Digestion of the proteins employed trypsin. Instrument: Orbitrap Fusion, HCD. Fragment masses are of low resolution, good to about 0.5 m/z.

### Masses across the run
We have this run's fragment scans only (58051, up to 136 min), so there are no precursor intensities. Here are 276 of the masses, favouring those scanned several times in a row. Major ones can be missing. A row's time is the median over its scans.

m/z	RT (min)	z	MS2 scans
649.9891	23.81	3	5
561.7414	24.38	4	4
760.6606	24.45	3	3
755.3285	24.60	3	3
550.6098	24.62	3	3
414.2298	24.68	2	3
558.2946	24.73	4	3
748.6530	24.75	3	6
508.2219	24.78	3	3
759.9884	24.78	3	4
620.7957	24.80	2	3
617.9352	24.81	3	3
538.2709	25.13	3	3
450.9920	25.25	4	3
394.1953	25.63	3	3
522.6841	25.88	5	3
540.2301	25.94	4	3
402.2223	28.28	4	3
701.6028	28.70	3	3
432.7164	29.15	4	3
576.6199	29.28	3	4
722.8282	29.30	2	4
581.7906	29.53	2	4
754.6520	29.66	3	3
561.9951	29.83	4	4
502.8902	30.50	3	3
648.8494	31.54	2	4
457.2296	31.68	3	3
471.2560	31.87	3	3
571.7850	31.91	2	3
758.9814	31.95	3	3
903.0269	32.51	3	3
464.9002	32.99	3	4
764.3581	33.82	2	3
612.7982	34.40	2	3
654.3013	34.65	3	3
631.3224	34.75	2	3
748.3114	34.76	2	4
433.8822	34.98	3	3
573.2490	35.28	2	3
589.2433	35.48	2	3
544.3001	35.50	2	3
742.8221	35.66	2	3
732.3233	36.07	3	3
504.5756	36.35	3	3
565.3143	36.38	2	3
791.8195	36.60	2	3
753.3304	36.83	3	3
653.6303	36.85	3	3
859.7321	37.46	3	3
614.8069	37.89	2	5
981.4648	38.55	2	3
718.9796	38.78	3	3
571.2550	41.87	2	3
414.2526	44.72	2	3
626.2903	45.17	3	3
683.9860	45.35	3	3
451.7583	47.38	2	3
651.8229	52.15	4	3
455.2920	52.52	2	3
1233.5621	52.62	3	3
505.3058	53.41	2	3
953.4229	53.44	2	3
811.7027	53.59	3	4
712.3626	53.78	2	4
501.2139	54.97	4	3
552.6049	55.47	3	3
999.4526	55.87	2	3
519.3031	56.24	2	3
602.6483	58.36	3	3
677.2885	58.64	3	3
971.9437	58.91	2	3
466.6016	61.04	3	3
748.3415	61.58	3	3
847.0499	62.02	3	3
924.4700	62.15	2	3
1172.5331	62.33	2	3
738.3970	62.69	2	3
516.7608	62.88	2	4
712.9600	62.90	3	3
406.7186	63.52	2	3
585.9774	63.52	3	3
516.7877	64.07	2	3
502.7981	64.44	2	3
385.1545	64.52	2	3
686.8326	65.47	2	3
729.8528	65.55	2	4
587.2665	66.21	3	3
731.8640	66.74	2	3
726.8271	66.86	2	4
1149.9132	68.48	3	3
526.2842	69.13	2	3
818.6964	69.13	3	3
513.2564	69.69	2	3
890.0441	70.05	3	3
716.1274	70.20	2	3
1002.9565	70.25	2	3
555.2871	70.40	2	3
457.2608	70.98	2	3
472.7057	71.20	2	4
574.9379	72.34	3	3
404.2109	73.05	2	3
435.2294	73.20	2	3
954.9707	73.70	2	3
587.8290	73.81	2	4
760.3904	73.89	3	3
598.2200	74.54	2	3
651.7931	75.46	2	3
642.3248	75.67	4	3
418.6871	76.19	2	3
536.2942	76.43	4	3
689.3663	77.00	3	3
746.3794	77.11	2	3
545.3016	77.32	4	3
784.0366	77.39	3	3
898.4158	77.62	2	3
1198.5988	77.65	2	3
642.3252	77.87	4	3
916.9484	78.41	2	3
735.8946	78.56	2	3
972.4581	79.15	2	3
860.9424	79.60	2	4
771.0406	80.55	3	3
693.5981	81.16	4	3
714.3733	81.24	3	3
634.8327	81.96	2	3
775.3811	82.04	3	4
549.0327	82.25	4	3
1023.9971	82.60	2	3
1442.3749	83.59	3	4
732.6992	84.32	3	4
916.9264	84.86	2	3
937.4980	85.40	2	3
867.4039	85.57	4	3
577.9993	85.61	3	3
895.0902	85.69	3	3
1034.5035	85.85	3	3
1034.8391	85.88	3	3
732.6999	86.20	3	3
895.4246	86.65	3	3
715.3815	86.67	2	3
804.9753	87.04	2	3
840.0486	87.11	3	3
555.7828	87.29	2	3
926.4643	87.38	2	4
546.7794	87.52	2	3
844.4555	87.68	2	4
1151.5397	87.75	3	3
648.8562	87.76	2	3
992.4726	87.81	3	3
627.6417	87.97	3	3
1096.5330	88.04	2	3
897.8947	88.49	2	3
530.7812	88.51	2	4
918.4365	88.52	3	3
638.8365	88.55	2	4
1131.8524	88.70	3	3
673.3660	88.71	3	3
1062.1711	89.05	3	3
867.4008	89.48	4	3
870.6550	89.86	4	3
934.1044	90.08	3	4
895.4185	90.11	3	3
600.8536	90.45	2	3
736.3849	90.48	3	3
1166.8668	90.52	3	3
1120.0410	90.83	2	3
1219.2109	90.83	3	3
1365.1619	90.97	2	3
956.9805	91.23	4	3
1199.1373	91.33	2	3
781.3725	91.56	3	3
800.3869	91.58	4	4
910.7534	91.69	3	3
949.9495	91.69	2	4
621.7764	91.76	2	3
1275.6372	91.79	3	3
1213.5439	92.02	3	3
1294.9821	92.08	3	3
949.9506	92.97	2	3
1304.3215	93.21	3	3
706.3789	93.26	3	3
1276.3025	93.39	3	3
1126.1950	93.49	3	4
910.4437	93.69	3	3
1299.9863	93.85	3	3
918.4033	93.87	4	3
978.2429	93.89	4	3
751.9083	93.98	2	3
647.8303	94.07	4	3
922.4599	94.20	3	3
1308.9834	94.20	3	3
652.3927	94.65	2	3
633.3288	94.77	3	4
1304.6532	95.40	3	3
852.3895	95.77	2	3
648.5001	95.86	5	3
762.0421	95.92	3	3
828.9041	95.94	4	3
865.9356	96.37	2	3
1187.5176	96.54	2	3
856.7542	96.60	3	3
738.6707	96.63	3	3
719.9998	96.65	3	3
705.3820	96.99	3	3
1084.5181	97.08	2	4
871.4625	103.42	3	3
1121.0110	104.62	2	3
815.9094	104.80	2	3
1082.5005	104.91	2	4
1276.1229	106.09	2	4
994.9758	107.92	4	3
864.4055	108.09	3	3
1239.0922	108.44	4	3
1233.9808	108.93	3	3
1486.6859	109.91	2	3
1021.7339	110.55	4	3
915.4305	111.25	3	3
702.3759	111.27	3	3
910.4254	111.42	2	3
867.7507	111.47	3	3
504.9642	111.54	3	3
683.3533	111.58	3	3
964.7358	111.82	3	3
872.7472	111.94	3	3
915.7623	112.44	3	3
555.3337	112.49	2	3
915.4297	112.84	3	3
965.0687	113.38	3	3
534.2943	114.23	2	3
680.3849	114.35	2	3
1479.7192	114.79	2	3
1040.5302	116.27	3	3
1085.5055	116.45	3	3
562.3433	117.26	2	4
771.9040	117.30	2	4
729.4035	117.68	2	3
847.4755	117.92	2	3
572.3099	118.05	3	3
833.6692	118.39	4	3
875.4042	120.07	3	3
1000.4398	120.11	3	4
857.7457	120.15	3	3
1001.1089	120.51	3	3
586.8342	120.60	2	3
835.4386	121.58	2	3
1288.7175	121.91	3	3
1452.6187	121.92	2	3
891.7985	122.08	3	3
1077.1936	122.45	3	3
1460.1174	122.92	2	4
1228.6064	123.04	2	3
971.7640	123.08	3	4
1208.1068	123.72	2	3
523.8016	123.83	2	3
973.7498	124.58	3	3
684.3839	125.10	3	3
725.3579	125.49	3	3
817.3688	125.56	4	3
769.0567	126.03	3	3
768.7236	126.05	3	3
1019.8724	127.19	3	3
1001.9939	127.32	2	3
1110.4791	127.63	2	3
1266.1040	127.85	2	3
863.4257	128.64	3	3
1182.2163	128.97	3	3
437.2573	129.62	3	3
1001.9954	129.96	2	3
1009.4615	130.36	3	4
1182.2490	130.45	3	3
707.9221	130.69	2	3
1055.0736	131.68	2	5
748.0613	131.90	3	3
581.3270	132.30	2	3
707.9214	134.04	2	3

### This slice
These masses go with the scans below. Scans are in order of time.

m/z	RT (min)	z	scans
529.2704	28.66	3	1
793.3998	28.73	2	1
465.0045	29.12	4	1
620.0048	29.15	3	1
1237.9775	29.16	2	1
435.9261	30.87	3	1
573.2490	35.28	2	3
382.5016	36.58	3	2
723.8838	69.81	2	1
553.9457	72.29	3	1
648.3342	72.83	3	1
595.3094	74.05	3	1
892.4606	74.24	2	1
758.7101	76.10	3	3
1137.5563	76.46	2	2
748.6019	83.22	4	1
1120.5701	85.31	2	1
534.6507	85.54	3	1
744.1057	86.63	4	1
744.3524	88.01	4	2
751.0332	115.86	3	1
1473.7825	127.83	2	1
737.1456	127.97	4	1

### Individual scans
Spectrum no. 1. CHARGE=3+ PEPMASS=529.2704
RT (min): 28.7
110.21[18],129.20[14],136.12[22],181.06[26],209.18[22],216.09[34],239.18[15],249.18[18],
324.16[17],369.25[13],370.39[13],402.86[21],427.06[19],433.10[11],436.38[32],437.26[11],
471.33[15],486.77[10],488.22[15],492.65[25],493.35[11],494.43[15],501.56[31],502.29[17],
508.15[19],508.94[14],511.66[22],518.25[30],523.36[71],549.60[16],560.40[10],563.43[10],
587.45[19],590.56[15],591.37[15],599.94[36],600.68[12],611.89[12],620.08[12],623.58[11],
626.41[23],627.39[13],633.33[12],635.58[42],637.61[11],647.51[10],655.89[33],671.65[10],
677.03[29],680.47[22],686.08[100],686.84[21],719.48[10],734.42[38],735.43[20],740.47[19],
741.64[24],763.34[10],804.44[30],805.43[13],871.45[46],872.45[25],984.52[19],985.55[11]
Ion assignments: y(4) = 518.25, y(5) +D = 633.33, y(6) +T = 734.42, y(7) +H = 871.45, y(7)++ = 436.38, y(8) +L = 984.52, y(8)++ = 492.65, y(9)++ +L = 549.60, y(10)++ +T = 599.94, y(11)++ +A = 635.58, y(12)++ +T = 686.08, b(2) +SQ = 216.09, b(5)-H2O = 471.33, prec-H2O+++ = 523.36, imm(H) = 110.21, y(6) iso1 = 735.43, y(7) iso1 = 872.45, y(8) iso1 = 985.55
Proposed peptide: SQTATLLHTDSQQR, firm

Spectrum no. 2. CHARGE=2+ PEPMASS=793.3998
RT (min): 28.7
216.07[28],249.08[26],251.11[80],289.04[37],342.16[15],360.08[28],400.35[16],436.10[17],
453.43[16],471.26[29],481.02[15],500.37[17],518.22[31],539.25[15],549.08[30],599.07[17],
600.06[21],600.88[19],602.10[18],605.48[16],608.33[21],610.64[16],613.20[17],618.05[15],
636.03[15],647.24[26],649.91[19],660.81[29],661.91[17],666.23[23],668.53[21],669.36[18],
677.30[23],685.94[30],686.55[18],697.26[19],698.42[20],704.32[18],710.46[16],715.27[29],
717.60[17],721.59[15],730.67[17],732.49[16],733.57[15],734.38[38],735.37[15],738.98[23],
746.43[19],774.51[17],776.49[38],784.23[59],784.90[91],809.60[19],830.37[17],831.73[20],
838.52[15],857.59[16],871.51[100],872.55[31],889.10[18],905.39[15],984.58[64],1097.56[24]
The same neutral mass as scan 1, in a different charge state and at about the same time. Shared peaks include that scan's b(2), y(4), y(6), y(7), y(8) and y(12)++.
Ion assignments: y(4) = 518.22, y(6) +TD = 734.38, y(7) +H = 871.51, y(8) +L = 984.58, y(9) +L = 1097.56, y(12)++ +TAT = 685.94, b(2) +SQ = 216.07, b(5)-H2O = 471.26, a(3) = 289.04, prec-H2O++ = 784.23, y(6) iso1 = 735.37, y(7) iso1 = 872.55
Proposed peptide: SQTATLLHTDSQQR, firm

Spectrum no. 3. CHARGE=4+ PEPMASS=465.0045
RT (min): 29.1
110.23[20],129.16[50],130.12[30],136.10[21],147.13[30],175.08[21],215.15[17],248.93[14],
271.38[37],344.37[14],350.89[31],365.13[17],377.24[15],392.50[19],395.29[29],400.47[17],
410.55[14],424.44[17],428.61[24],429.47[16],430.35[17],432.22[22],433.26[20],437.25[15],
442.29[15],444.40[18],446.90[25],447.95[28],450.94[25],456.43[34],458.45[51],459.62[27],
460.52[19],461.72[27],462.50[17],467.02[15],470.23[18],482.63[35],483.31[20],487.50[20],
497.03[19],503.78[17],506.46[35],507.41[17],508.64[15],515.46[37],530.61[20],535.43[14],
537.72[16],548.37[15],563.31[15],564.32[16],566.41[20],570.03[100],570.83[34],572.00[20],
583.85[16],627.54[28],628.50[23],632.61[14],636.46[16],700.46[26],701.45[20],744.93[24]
Ion assignments: y(1) +K = 147.13, y(3) +TE = 377.24, y(5) +VS = 563.31, y(6) +H = 700.46, y(6)++ = 350.89, y(8)++ +TV = 450.94, y(9)++ +E = 515.46, y(11)++ +EI = 636.46, b(2)++ or y(1)-H2O = 129.16, b(4)-NH3 or b(8)-H2O++ = 470.23, imm(H) = 110.23
Proposed peptide: KKTEVEIETVHVSTEK, firm

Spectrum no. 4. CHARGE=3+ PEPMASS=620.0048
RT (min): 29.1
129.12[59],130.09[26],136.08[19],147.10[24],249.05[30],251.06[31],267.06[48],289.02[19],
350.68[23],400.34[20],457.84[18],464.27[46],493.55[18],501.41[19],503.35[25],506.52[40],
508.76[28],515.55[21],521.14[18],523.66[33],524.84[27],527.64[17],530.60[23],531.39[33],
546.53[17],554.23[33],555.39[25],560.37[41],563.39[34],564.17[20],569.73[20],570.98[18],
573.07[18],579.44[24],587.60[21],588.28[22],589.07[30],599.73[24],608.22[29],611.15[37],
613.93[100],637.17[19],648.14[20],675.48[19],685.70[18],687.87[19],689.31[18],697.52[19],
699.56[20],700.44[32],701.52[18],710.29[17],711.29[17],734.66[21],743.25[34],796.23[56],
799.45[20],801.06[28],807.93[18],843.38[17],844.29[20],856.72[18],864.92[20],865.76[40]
Ion assignments: y(1) +K = 147.10, y(4) +STE = 464.27, y(5) +V = 563.39, y(6) +H = 700.44, y(7) +V = 799.45, y(9)++ +ET = 515.55, y(12)+++ +VEI = 457.84, y(14)++ +TE = 801.06, y(15)++ +K = 864.92, b(10)++ = 579.44, b(11)++ +H = 648.14, y(1)-H2O or b(2)++ = 129.12, b(12)++ or b(6)-H2O = 697.52, prec-H2O+++ = 613.93, y(6) iso1 = 701.52
Proposed peptide: KKTEVEIETVHVSTEK with an M+1 precursor, firm

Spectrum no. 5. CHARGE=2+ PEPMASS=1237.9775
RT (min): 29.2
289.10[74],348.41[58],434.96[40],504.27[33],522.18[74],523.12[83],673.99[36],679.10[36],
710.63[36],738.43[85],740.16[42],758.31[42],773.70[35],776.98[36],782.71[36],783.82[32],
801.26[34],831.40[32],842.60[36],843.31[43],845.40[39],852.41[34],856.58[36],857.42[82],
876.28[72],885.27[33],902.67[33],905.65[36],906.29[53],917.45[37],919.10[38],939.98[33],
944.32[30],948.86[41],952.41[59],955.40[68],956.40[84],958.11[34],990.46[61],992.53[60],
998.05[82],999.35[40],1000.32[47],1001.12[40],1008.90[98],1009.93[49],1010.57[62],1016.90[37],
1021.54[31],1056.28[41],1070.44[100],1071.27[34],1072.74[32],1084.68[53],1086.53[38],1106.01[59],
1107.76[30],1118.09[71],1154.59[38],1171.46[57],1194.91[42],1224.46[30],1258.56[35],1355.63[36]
Ion assignments: y(6) = 522.18, y(8) +SE = 738.43, y(9) +N = 852.41, y(10) +C = 955.40, y(11) +D = 1070.44, y(12) +T = 1171.46, y(13) +S = 1258.56, y(11) iso1 = 1071.27
Proposed peptide: GGGAGGNSDSDNLDSTDCNSESSSGGK, good

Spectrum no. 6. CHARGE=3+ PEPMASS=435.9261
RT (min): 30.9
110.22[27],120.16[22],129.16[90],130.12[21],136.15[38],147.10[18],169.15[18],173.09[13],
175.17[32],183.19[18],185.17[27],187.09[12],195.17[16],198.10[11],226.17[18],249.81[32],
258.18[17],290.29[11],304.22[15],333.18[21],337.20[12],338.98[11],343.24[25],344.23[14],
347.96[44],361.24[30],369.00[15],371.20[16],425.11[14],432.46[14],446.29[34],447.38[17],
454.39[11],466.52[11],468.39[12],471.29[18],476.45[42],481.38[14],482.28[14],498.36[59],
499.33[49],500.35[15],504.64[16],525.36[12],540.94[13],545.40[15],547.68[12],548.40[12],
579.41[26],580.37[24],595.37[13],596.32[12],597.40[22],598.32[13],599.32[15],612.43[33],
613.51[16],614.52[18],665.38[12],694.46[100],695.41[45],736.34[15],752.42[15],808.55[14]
Ion assignments: y(1) +R = 175.17, y(3) +SV = 361.24, y(4) +H = 498.36, y(4)++ = 249.81, y(5) +V = 597.40, y(6) +P = 694.46, y(6)++ = 347.96, b(6) = 612.43, b(8) +PV = 808.55, y(3)-H2O = 343.24, y(5)-H2O = 579.41, b(2)-NH3 = 183.19, imm(H) = 110.22, b(6) iso1 = 613.51, y(6) iso1 = 695.41
Proposed peptide: KAEGIIPVHSVR, firm

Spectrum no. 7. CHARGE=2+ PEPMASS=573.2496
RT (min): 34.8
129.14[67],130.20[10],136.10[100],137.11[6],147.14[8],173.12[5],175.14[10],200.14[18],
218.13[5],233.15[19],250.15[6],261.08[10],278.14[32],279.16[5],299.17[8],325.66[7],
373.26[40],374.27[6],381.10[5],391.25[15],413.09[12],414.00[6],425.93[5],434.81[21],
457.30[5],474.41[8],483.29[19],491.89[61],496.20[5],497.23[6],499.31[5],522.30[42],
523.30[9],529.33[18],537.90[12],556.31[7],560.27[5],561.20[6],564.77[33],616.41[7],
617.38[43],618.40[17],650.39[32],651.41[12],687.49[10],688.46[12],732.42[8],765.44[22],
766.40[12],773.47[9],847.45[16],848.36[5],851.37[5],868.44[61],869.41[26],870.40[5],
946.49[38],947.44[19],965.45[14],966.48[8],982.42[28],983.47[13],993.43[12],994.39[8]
Ion assignments: y(1) +R = 175.14, y(3) +IC = 391.25, y(4) +M = 522.30, y(5) +K = 650.39, y(5)++ = 325.66, y(6) +D = 765.44, y(7) +C = 868.44, y(8) +N = 982.42, y(8)++ = 491.89, b(3) +YNC = 381.10, b(4) +D = 496.20, y(3)-H2O = 373.26, y(8)-NH3 = 965.45, b(2)-NH3 = 261.08, a(2) = 250.15, y(2) or b(2) = 278.14, y(7)++ or b(7)++ = 434.81, y(4) iso1 = 523.30, y(5) iso1 = 651.41, y(6) iso1 = 766.40, y(7) iso1 = 869.41, y(8)-NH3 iso1 = 966.48, y(8) iso1 = 983.47
Proposed peptide: YNCDKMICR, good

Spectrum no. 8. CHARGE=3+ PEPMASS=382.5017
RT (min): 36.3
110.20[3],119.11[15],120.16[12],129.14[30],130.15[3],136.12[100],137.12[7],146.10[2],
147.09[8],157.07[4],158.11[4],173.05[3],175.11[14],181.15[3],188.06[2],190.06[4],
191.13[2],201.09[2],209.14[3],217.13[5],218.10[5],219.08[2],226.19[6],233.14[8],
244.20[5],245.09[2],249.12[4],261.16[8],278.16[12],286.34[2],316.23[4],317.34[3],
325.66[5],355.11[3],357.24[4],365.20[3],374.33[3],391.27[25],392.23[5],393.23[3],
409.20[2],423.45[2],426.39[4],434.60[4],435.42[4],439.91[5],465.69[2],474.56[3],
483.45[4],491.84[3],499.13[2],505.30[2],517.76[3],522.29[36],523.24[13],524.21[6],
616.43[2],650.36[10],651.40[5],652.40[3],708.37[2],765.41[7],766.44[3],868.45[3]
The same neutral mass as scan 7, at another charge, but 2 min later. Shared peaks include that scan's y(1), y(3), y(4), y(5), y(5)++, y(6) and y(8)++.
Ion assignments: y(1) +R = 175.11, y(3) +IC = 391.27, y(4) +M = 522.29, y(5) +K = 650.36, y(5)++ = 325.66, y(6) +D = 765.41, y(8)++ +NC = 491.84, y(2) or b(2) = 278.16, imm(Y) = 136.12, y(3) iso1 = 392.23, y(4) iso1 = 523.24, y(5) iso1 = 651.40, y(6) iso1 = 766.44
Proposed peptide: YNCDKMICR, good

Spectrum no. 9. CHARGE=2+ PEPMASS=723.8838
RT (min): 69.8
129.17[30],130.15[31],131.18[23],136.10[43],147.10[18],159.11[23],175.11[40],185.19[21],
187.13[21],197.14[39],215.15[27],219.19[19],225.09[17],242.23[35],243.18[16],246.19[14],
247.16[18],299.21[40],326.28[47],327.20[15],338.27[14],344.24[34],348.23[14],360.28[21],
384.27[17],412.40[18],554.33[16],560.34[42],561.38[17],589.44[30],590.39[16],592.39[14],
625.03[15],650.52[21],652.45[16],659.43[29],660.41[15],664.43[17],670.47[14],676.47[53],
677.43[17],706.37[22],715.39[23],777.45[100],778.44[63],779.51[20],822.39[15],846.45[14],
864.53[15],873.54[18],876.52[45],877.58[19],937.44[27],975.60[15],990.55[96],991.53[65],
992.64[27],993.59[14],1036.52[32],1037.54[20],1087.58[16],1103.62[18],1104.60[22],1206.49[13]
Ion assignments: y(1) +R = 175.11, y(5) = 589.44, y(6) +S = 676.47, y(7) +T = 777.45, y(8) +V = 876.52, y(9) +N = 990.55, y(10) +I = 1103.62, b(2) +LT = 215.15, b(3) +E = 344.24, b(6) +INV = 670.47, b(2)-H2O = 197.14, b(3)-H2O = 326.28, b(5)-NH3 = 554.33, b(6)-H2O = 652.45, a(2) = 187.13, y(6) iso1 = 677.43, y(7) iso1 = 778.44, y(8) iso1 = 877.58, y(9) iso1 = 991.53
Proposed peptide: LTEINVTSPTCIR, good

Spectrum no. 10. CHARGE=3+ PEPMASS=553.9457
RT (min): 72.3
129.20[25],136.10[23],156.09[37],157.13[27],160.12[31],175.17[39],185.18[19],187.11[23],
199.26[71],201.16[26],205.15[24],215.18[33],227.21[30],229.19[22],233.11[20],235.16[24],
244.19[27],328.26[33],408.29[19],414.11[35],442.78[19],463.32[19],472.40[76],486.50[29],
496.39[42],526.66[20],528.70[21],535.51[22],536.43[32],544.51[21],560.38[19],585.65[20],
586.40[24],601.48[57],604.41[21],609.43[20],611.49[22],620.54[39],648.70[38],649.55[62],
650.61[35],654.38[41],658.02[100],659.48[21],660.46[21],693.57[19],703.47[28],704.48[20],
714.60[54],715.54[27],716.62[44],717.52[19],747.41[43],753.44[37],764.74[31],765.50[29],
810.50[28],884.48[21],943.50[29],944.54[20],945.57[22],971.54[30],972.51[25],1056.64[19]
Ion assignments: y(1) +R = 175.17, y(6) = 660.46, y(7) +S = 747.41, y(8) +H = 884.48, y(8)++ = 442.78, y(9) +S = 971.54, y(9)++ = 486.50, y(11)++ +MV = 601.48, y(12)++ +L = 658.02, y(13)++ +L = 714.60, y(14)++ +T = 764.74, b(2) +MT = 233.11, y(2)-NH3 = 229.19, b(3)-H2O = 328.26, a(2) = 205.15
Proposed peptide: MTLLMVSHSVEDAAR, firm

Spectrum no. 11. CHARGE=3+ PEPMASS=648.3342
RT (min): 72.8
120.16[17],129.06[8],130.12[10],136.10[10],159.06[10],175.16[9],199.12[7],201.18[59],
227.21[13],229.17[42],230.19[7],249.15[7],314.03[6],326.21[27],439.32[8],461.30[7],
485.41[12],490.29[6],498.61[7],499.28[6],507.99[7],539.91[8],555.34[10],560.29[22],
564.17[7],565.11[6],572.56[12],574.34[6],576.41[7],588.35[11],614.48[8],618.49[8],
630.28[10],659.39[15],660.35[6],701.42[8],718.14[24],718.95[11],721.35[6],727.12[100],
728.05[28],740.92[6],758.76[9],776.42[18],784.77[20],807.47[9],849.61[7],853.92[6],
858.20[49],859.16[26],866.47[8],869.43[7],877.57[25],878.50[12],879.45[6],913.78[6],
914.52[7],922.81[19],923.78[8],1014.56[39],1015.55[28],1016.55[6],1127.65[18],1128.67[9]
Ion assignments: y(1) +R = 175.16, y(4) +NAT = 461.30, y(5) +I = 574.34, y(7) +TT = 776.42, y(8) +T = 877.57, y(8)++ = 439.32, y(9) +H = 1014.56, y(9)++ = 507.99, y(10) +I = 1127.65, y(13)++ +PEV = 727.12, y(14)++ +D = 784.77, y(15)++ +F = 858.20, y(15)+++ = 572.56, y(16)++ +E = 922.81, b(2) +VE = 229.17, b(5) +FDP = 588.35, y(10)-H2O++ = 555.34, y(13)-H2O++ = 718.14, a(2) = 201.18, a(5) = 560.29, imm(F) = 120.16, y(8) iso1 = 878.50, y(9) iso1 = 1015.55, y(10) iso1 = 1128.67
Proposed peptide: VEFDPEVIHTTTINATR, firm

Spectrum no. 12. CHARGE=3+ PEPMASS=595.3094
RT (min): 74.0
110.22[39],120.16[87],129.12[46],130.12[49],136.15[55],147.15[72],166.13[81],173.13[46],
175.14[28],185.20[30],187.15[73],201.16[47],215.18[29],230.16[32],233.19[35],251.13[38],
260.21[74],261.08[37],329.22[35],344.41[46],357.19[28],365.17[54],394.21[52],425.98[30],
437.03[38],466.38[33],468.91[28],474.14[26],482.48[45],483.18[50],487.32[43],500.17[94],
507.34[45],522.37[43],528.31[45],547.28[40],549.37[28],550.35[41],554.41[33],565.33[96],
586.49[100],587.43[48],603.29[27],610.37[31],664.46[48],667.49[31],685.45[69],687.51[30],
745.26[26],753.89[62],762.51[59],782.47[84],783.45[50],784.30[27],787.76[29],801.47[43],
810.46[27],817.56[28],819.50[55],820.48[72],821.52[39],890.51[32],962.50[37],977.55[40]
Ion assignments: y(1) +K = 147.15, y(5) = 610.37, y(7) +PI = 820.48, y(9)++ +YN = 549.37, y(12)+++ +GLH = 468.91, y(13)++ +T = 753.89, b(1) +[Formyl]-H = 166.13, b(5) = 550.35, b(6) +H = 687.51, b(6)++ = 344.41, b(7)++ +Y = 425.98, b(8)++ +N = 483.18, b(14)++ = 819.50, y(1)-H2O = 129.12, a(2) = 251.13, b(8)-H2O++ or b(8)-NH3++ = 474.14, imm(H) = 110.22, imm(F) = 120.16, imm(Y) = 136.15, y(7) iso1 = 821.52
Proposed peptide: [Formyl]-HITGLHYNPITNTFK, fair; else HIT[Formyl]GLHYNPITNTFK, speculative
Same sequence; the site is what is uncertain.

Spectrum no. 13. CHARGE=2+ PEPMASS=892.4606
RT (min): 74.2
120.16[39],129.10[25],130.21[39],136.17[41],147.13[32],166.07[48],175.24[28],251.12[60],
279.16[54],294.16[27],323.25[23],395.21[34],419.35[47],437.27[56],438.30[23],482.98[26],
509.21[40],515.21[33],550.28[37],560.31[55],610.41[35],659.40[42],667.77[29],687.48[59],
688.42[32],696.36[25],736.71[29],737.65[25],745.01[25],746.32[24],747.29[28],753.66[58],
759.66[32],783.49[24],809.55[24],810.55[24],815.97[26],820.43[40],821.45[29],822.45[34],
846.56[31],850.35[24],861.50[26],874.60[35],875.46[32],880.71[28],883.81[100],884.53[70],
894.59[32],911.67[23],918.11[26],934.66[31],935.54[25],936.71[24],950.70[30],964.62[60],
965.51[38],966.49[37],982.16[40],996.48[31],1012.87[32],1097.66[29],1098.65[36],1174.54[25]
Ion assignments: y(1) +K = 147.13, y(2) +F = 294.16, y(3) +T = 395.21, y(4) +N = 509.21, y(5) +T = 610.41, y(7) +PI = 820.43, y(8) +N = 934.66, y(9) +Y = 1097.66, y(13)++ = 753.66, b(1) +[Formyl]-H = 166.07, b(2) +I = 279.16, b(4) +TG = 437.27, b(5) +L = 550.28, b(6) +H = 687.48, b(7) +Y = 850.35, b(8) +N = 964.62, b(8)++ = 482.98, b(10) +PI = 1174.54, y(1)-H2O = 129.10, a(2) = 251.12, a(6) = 659.40, prec-H2O++ = 883.81, imm(F) = 120.16, imm(Y) = 136.17, b(4) iso1 = 438.30, b(6) iso1 = 688.42, b(8) iso1 = 965.51
Proposed peptide: [Formyl]-HITGLHYNPITNTFK, good

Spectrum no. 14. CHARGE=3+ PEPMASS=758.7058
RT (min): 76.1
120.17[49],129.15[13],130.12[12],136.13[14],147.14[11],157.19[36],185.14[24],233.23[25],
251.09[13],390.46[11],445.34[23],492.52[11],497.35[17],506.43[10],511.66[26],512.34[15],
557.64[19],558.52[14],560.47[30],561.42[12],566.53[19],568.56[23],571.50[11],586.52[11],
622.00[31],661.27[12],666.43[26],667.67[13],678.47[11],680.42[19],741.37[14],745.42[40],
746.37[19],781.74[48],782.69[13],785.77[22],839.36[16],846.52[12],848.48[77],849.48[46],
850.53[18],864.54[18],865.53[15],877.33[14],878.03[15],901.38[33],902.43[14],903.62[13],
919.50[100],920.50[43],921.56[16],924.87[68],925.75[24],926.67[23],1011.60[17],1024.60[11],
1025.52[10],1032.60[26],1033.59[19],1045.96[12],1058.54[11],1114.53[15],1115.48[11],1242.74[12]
Ion assignments: y(1) +K = 147.14, y(4) +GQL = 445.34, y(5) +D = 560.47, y(7) +GQ = 745.42, y(8) +C = 848.48, y(9) +A = 919.50, y(10) +L = 1032.60, b(2) +AL = 185.14, b(7) = 666.43, b(9) +PT = 864.54, b(10) +F = 1011.60, b(10)++ = 506.43, b(11) +C = 1114.53, b(12) +Q = 1242.74, b(12)++ = 622.00, b(13)++ +L = 678.47, y(1)-H2O = 129.15, b(9)-H2O = 846.52, a(2) = 157.19, imm(F) = 120.17, y(7) iso1 = 746.37, y(8) iso1 = 849.48, y(9) iso1 = 920.50, y(10) iso1 = 1033.59, b(11) iso1 = 1115.48
Proposed peptide: ALSAVHSPTFCQLACGQDGQLK, good

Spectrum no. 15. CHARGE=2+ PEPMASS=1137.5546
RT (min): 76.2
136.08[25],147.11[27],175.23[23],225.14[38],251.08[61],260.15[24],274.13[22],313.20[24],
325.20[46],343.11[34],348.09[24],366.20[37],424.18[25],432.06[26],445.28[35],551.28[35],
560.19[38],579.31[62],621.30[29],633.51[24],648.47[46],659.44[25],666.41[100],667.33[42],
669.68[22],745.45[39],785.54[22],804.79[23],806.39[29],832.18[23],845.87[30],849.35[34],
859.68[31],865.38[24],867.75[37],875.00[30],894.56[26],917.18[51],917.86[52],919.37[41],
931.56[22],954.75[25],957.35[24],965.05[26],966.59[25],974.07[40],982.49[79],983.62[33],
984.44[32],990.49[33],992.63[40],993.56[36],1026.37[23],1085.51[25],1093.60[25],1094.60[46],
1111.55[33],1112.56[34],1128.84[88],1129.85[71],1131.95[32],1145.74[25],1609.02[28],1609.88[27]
The same neutral mass as scan 14, at another charge and at about the same time. Shared peaks include that scan's b(7), y(1), y(4), y(5), y(7) and y(9).
Ion assignments: y(1) +K = 147.11, y(2) +L = 260.15, y(4) +GQ = 445.28, y(5) +D = 560.19, y(7) +GQ = 745.45, y(9) +AC = 919.37, y(15) = 1609.02, y(15)++ = 804.79, y(17)++ +HS = 917.18, y(18)++ +V = 966.59, b(4) = 343.11, b(6) +VH = 579.31, b(7) +S = 666.41, b(4)-H2O = 325.20, b(5)-H2O = 424.18, b(7)-H2O = 648.47, a(6) = 551.28, prec-H2O++ = 1128.84, b(7) iso1 = 667.33, y(15) iso1 = 1609.88
Proposed peptide: ALSAVHSPTFCQLACGQDGQLK, good

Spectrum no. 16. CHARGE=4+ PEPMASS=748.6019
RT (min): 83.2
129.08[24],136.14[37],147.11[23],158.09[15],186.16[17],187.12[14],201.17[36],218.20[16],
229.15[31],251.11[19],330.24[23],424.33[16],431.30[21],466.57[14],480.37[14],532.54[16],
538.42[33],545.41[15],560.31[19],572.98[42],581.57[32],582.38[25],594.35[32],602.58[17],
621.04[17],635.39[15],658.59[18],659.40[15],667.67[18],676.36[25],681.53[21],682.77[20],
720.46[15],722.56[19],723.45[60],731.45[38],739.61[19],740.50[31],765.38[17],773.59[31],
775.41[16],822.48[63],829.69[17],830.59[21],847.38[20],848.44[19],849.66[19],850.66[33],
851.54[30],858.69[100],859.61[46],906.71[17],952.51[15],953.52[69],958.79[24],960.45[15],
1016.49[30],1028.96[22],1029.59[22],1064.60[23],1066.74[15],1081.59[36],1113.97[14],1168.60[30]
Ion assignments: y(1) +K = 147.11, y(2) +A = 218.20, y(7) = 765.38, y(10) +DDA = 1066.74, y(11)++ +H = 602.58, y(14)++ +TLQ = 773.59, y(16)++ +GL = 858.69, y(16)+++ = 572.98, y(18)++ +SI = 958.79, y(19)++ +D = 1016.49, b(7) = 847.38, b(7)++ = 424.33, b(8) +L = 960.45, b(9)++ +D = 538.42, b(15)++ = 830.59, b(20)++ = 1113.97, y(3)-NH3 = 330.24, y(6)-NH3 = 635.39, a(1) or y(1)-H2O = 129.08, y(5) or b(10)++ = 581.57, imm(Y) = 136.14
Proposed peptide: RHCM[+15.9949]MN[+0.9840]GLDSIGLTLQHDDAIAAYEAK with an M+1 precursor, tentative

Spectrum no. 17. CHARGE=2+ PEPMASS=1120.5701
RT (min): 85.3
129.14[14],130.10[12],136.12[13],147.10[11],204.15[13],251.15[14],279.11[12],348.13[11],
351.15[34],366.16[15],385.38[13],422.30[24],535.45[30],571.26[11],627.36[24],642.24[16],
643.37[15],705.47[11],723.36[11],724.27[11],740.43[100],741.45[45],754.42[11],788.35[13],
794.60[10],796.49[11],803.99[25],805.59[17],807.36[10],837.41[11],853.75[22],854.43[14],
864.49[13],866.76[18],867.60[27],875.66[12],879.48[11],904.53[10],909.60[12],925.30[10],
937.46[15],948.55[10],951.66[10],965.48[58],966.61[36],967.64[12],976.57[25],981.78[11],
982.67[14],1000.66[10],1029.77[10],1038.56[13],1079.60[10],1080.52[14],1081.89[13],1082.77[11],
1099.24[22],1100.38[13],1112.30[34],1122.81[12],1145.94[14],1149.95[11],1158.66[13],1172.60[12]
Ion assignments: y(1) +K = 147.10, y(2) +G = 204.15, y(3) +F = 351.15, y(4) +A = 422.30, y(5) +I = 535.45, y(7) +AV = 705.47, b(5) = 627.36, b(6) +L = 740.43, b(7) +P = 837.41, b(9) +GA = 965.48, y(1)-H2O = 129.14, b(3)-H2O = 366.16, b(6)-NH3 = 723.36, b(9)-NH3 = 948.55, a(9) = 937.46, b(6) iso1 = 741.45, b(9) iso1 = 966.61
Proposed peptide: [Formyl]-RQANELPGAPSQEEAVIAFGK, tentative

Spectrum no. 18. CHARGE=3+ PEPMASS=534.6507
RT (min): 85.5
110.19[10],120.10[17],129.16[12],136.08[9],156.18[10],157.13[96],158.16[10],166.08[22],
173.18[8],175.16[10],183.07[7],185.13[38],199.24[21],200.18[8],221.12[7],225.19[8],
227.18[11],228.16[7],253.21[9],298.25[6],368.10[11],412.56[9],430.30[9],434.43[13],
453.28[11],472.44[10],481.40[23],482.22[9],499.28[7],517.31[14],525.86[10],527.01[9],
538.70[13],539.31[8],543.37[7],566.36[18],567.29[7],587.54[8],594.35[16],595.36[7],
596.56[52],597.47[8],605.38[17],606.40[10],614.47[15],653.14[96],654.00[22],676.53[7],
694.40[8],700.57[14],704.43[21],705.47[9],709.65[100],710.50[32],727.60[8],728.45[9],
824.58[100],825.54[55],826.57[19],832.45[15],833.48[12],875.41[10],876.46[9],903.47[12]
Ion assignments: y(1) +R = 175.16, y(4) +AAI = 430.30, y(5) +I = 543.37, y(6) +A = 614.47, y(7) +L = 727.60, y(8) +P = 824.58, y(9)++ +H = 481.40, y(10)++ +D = 538.70, y(11)++ +D = 596.56, y(12)++ +I = 653.14, y(13)++ +I = 709.65, b(2) +AI = 185.13, b(3) +I = 298.25, b(8) = 875.41, a(2) or y(1)-H2O = 157.13, imm(H) = 110.19, y(8) iso1 = 825.54
Proposed peptide: AIIIDDHPLAIAAIR, firm

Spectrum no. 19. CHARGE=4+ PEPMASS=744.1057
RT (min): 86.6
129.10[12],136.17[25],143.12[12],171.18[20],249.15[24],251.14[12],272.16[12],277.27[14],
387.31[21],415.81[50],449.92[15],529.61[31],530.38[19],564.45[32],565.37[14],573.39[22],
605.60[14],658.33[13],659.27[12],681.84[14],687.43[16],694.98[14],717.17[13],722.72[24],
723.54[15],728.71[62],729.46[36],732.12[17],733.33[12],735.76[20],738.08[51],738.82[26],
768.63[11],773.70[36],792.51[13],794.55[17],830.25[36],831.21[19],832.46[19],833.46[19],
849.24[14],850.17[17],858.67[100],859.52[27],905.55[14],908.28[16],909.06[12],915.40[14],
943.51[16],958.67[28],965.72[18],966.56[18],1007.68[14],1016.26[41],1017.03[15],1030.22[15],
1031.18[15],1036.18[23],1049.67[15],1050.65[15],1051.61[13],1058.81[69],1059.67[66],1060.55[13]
Ion assignments: y(15)++ = 830.25, y(16)++ +G = 858.67, y(17)++ +I = 915.40, y(18)++ +S = 958.67, y(19)++ +D = 1016.26, b(7)++ = 415.81, b(9) +LD = 1058.81, y(14)++ or b(6) = 773.70, b(8) or b(26)+++ = 943.51, imm(Y) = 136.17
Proposed peptide: RHCMMNGLDSIGLTLQHDDAIAAYEAK, good

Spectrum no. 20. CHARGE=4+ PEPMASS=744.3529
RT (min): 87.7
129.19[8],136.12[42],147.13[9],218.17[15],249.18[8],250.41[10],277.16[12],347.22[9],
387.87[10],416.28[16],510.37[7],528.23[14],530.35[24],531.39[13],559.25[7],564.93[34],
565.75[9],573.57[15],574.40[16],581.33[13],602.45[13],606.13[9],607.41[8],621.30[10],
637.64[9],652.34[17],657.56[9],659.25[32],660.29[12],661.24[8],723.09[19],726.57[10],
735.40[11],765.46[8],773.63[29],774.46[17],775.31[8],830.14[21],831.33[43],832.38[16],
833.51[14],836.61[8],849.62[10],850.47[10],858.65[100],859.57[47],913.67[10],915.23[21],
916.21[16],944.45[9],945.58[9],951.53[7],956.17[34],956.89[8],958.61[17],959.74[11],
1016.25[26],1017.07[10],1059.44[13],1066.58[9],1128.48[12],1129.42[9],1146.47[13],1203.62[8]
Compared with scan 19, this peptide measures about 0.99 Da heavier. Shared peaks include that scan's b(7)++, y(15)++, y(16)++, y(17)++, y(18)++ and y(19)++.
Ion assignments: y(1) +K = 147.13, y(2) +A = 218.17, y(3) +E = 347.22, y(5) +AY = 581.33, y(6) +A = 652.34, y(7) +I = 765.46, y(8) +A = 836.61, y(9) +D = 951.53, y(10) +D = 1066.58, y(11) +H = 1203.62, y(11)++ = 602.45, y(13)++ +LQ = 723.09, y(14)++ +T = 773.63, y(15)++ +L = 830.14, y(16)++ +G = 858.65, y(17)++ +I = 915.23, y(18)++ +S = 958.61, y(19)++ +D = 1016.25, b(4) = 528.23, b(5) +M = 659.25, b(6)++ +N[+0.9840] = 387.87, b(7) +G = 831.33, b(7)++ = 416.28, b(8) +L = 944.45, b(9) +D = 1059.44, b(9)++ = 530.35, b(10) +S = 1146.47, y(16)-H2O++ = 849.62, b(2)-NH3 = 277.16, b(10)-H2O = 1128.48, b(10)-H2O++ = 564.93, imm(Y) = 136.12, b(5) iso1 = 660.29, b(7) iso1 = 832.38
Proposed peptide: RHCMMN[+0.9840]GLDSIGLTLQHDDAIAAYEAK, good

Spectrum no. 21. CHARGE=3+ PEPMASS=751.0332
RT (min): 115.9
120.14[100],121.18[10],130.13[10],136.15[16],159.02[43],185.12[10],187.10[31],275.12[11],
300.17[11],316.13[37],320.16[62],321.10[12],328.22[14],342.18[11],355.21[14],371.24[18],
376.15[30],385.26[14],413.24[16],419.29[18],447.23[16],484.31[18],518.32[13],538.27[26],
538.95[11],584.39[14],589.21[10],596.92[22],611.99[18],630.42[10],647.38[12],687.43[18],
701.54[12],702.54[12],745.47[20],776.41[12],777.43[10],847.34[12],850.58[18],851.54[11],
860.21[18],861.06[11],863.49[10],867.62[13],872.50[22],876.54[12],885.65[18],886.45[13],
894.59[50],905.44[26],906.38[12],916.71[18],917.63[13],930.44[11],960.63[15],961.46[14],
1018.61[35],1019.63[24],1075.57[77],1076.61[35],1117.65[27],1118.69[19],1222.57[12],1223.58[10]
Ion assignments: y(5) = 630.42, y(6) +G = 687.43, y(7) +Y = 850.58, y(9) +PQ = 1075.57, y(9)++ = 538.27, y(10) +F = 1222.57, y(10)++ = 611.99, y(15)++ = 867.62, b(2) +DA = 187.10, b(3) +E = 316.13, b(4) +M = 447.23, b(5) +A = 518.32, b(6) +A = 589.21, b(9) +LDI = 930.44, b(13)++ = 701.54, y(1)-NH3 = 130.13, a(2) = 159.02, imm(F) = 120.14, imm(Y) = 136.15, y(7) iso1 = 851.54, y(9) iso1 = 1076.61, y(10) iso1 = 1223.58
Proposed peptide: DAEMAALDIVFPQYGFAQHK, firm

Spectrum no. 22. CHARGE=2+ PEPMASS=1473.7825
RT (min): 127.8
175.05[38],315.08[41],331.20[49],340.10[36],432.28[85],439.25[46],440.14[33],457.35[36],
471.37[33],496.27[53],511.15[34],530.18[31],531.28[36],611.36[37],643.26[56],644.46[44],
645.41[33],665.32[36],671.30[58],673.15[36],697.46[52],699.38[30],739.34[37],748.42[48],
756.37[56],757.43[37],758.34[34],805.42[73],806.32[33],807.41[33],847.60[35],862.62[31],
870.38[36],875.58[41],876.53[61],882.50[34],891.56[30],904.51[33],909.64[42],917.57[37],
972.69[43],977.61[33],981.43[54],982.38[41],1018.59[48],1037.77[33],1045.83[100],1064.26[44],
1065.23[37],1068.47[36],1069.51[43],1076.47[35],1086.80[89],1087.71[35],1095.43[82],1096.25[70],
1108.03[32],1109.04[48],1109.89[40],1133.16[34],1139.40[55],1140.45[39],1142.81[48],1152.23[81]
Ion assignments: y(3) +LAK = 331.20, y(4) +T = 432.28, y(5) +V = 531.28, y(6) +L = 644.46, b(3) +NAE = 315.08, b(4) +R = 471.37, b(6) +PE = 697.46, b(8) +GQ = 882.50, b(10) +GE = 1068.47
Proposed peptide: NAERPEGQGEAPALSGDAPLEVLLVTLAK with an M+1 precursor, firm

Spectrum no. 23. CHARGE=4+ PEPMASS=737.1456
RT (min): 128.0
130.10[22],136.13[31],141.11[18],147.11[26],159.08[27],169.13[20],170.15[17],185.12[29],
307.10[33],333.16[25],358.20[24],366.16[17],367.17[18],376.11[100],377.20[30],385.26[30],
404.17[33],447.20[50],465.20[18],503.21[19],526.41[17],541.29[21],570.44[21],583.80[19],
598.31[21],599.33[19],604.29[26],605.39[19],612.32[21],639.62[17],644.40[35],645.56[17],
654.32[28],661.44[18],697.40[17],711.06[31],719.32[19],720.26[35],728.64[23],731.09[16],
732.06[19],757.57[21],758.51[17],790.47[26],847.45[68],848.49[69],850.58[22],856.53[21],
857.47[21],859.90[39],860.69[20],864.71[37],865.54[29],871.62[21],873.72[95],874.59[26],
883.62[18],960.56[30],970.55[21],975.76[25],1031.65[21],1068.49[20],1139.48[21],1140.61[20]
Ion assignments: y(1) +K = 147.11, y(6) = 644.40, y(7) +L = 757.57, y(8) +V = 856.53, y(14)++ = 720.26, b(6) = 697.40, b(10) = 1068.49, b(11) +A = 1139.48, b(11)++ = 570.44, b(13)++ +PA = 654.32, b(14)++ +L = 711.06, y(1)-NH3 = 130.10, b(2)-NH3 = 169.13, y(6) iso1 = 645.56
Proposed peptide: NAERPEGQGEAPALSGDAPLEVLLVTLAK, good

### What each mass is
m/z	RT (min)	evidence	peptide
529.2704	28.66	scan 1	SQTATLLHTDSQQR
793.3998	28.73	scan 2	SQTATLLHTDSQQR
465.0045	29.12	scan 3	KKTEVEIETVHVSTEK
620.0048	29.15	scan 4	KKTEVEIETVHVSTEK with an M+1 precursor
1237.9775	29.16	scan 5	GGGAGGNSDSDNLDSTDCNSESSSGGK
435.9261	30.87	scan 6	KAEGIIPVHSVR
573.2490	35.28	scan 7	YNCDKMICR
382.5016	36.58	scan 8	YNCDKMICR
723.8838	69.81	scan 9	LTEINVTSPTCIR
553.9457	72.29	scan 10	MTLLMVSHSVEDAAR
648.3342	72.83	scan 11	VEFDPEVIHTTTINATR
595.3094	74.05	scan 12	[Formyl]-HITGLHYNPITNTFK (site uncertain)
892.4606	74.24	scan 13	[Formyl]-HITGLHYNPITNTFK
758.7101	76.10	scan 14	ALSAVHSPTFCQLACGQDGQLK
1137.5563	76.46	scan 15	ALSAVHSPTFCQLACGQDGQLK
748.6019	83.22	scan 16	RHCM[+15.9949]MN[+0.9840]GLDSIGLTLQHDDAIAAYEAK with an M+1 precursor (only a guess)
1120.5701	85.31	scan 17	[Formyl]-RQANELPGAPSQEEAVIAFGK (uncertain)
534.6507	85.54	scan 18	AIIIDDHPLAIAAIR
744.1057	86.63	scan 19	RHCMMNGLDSIGLTLQHDDAIAAYEAK
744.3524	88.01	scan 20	RHCMMN[+0.9840]GLDSIGLTLQHDDAIAAYEAK
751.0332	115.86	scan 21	DAEMAALDIVFPQYGFAQHK
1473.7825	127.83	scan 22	NAERPEGQGEAPALSGDAPLEVLLVTLAK with an M+1 precursor
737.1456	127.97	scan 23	NAERPEGQGEAPALSGDAPLEVLLVTLAK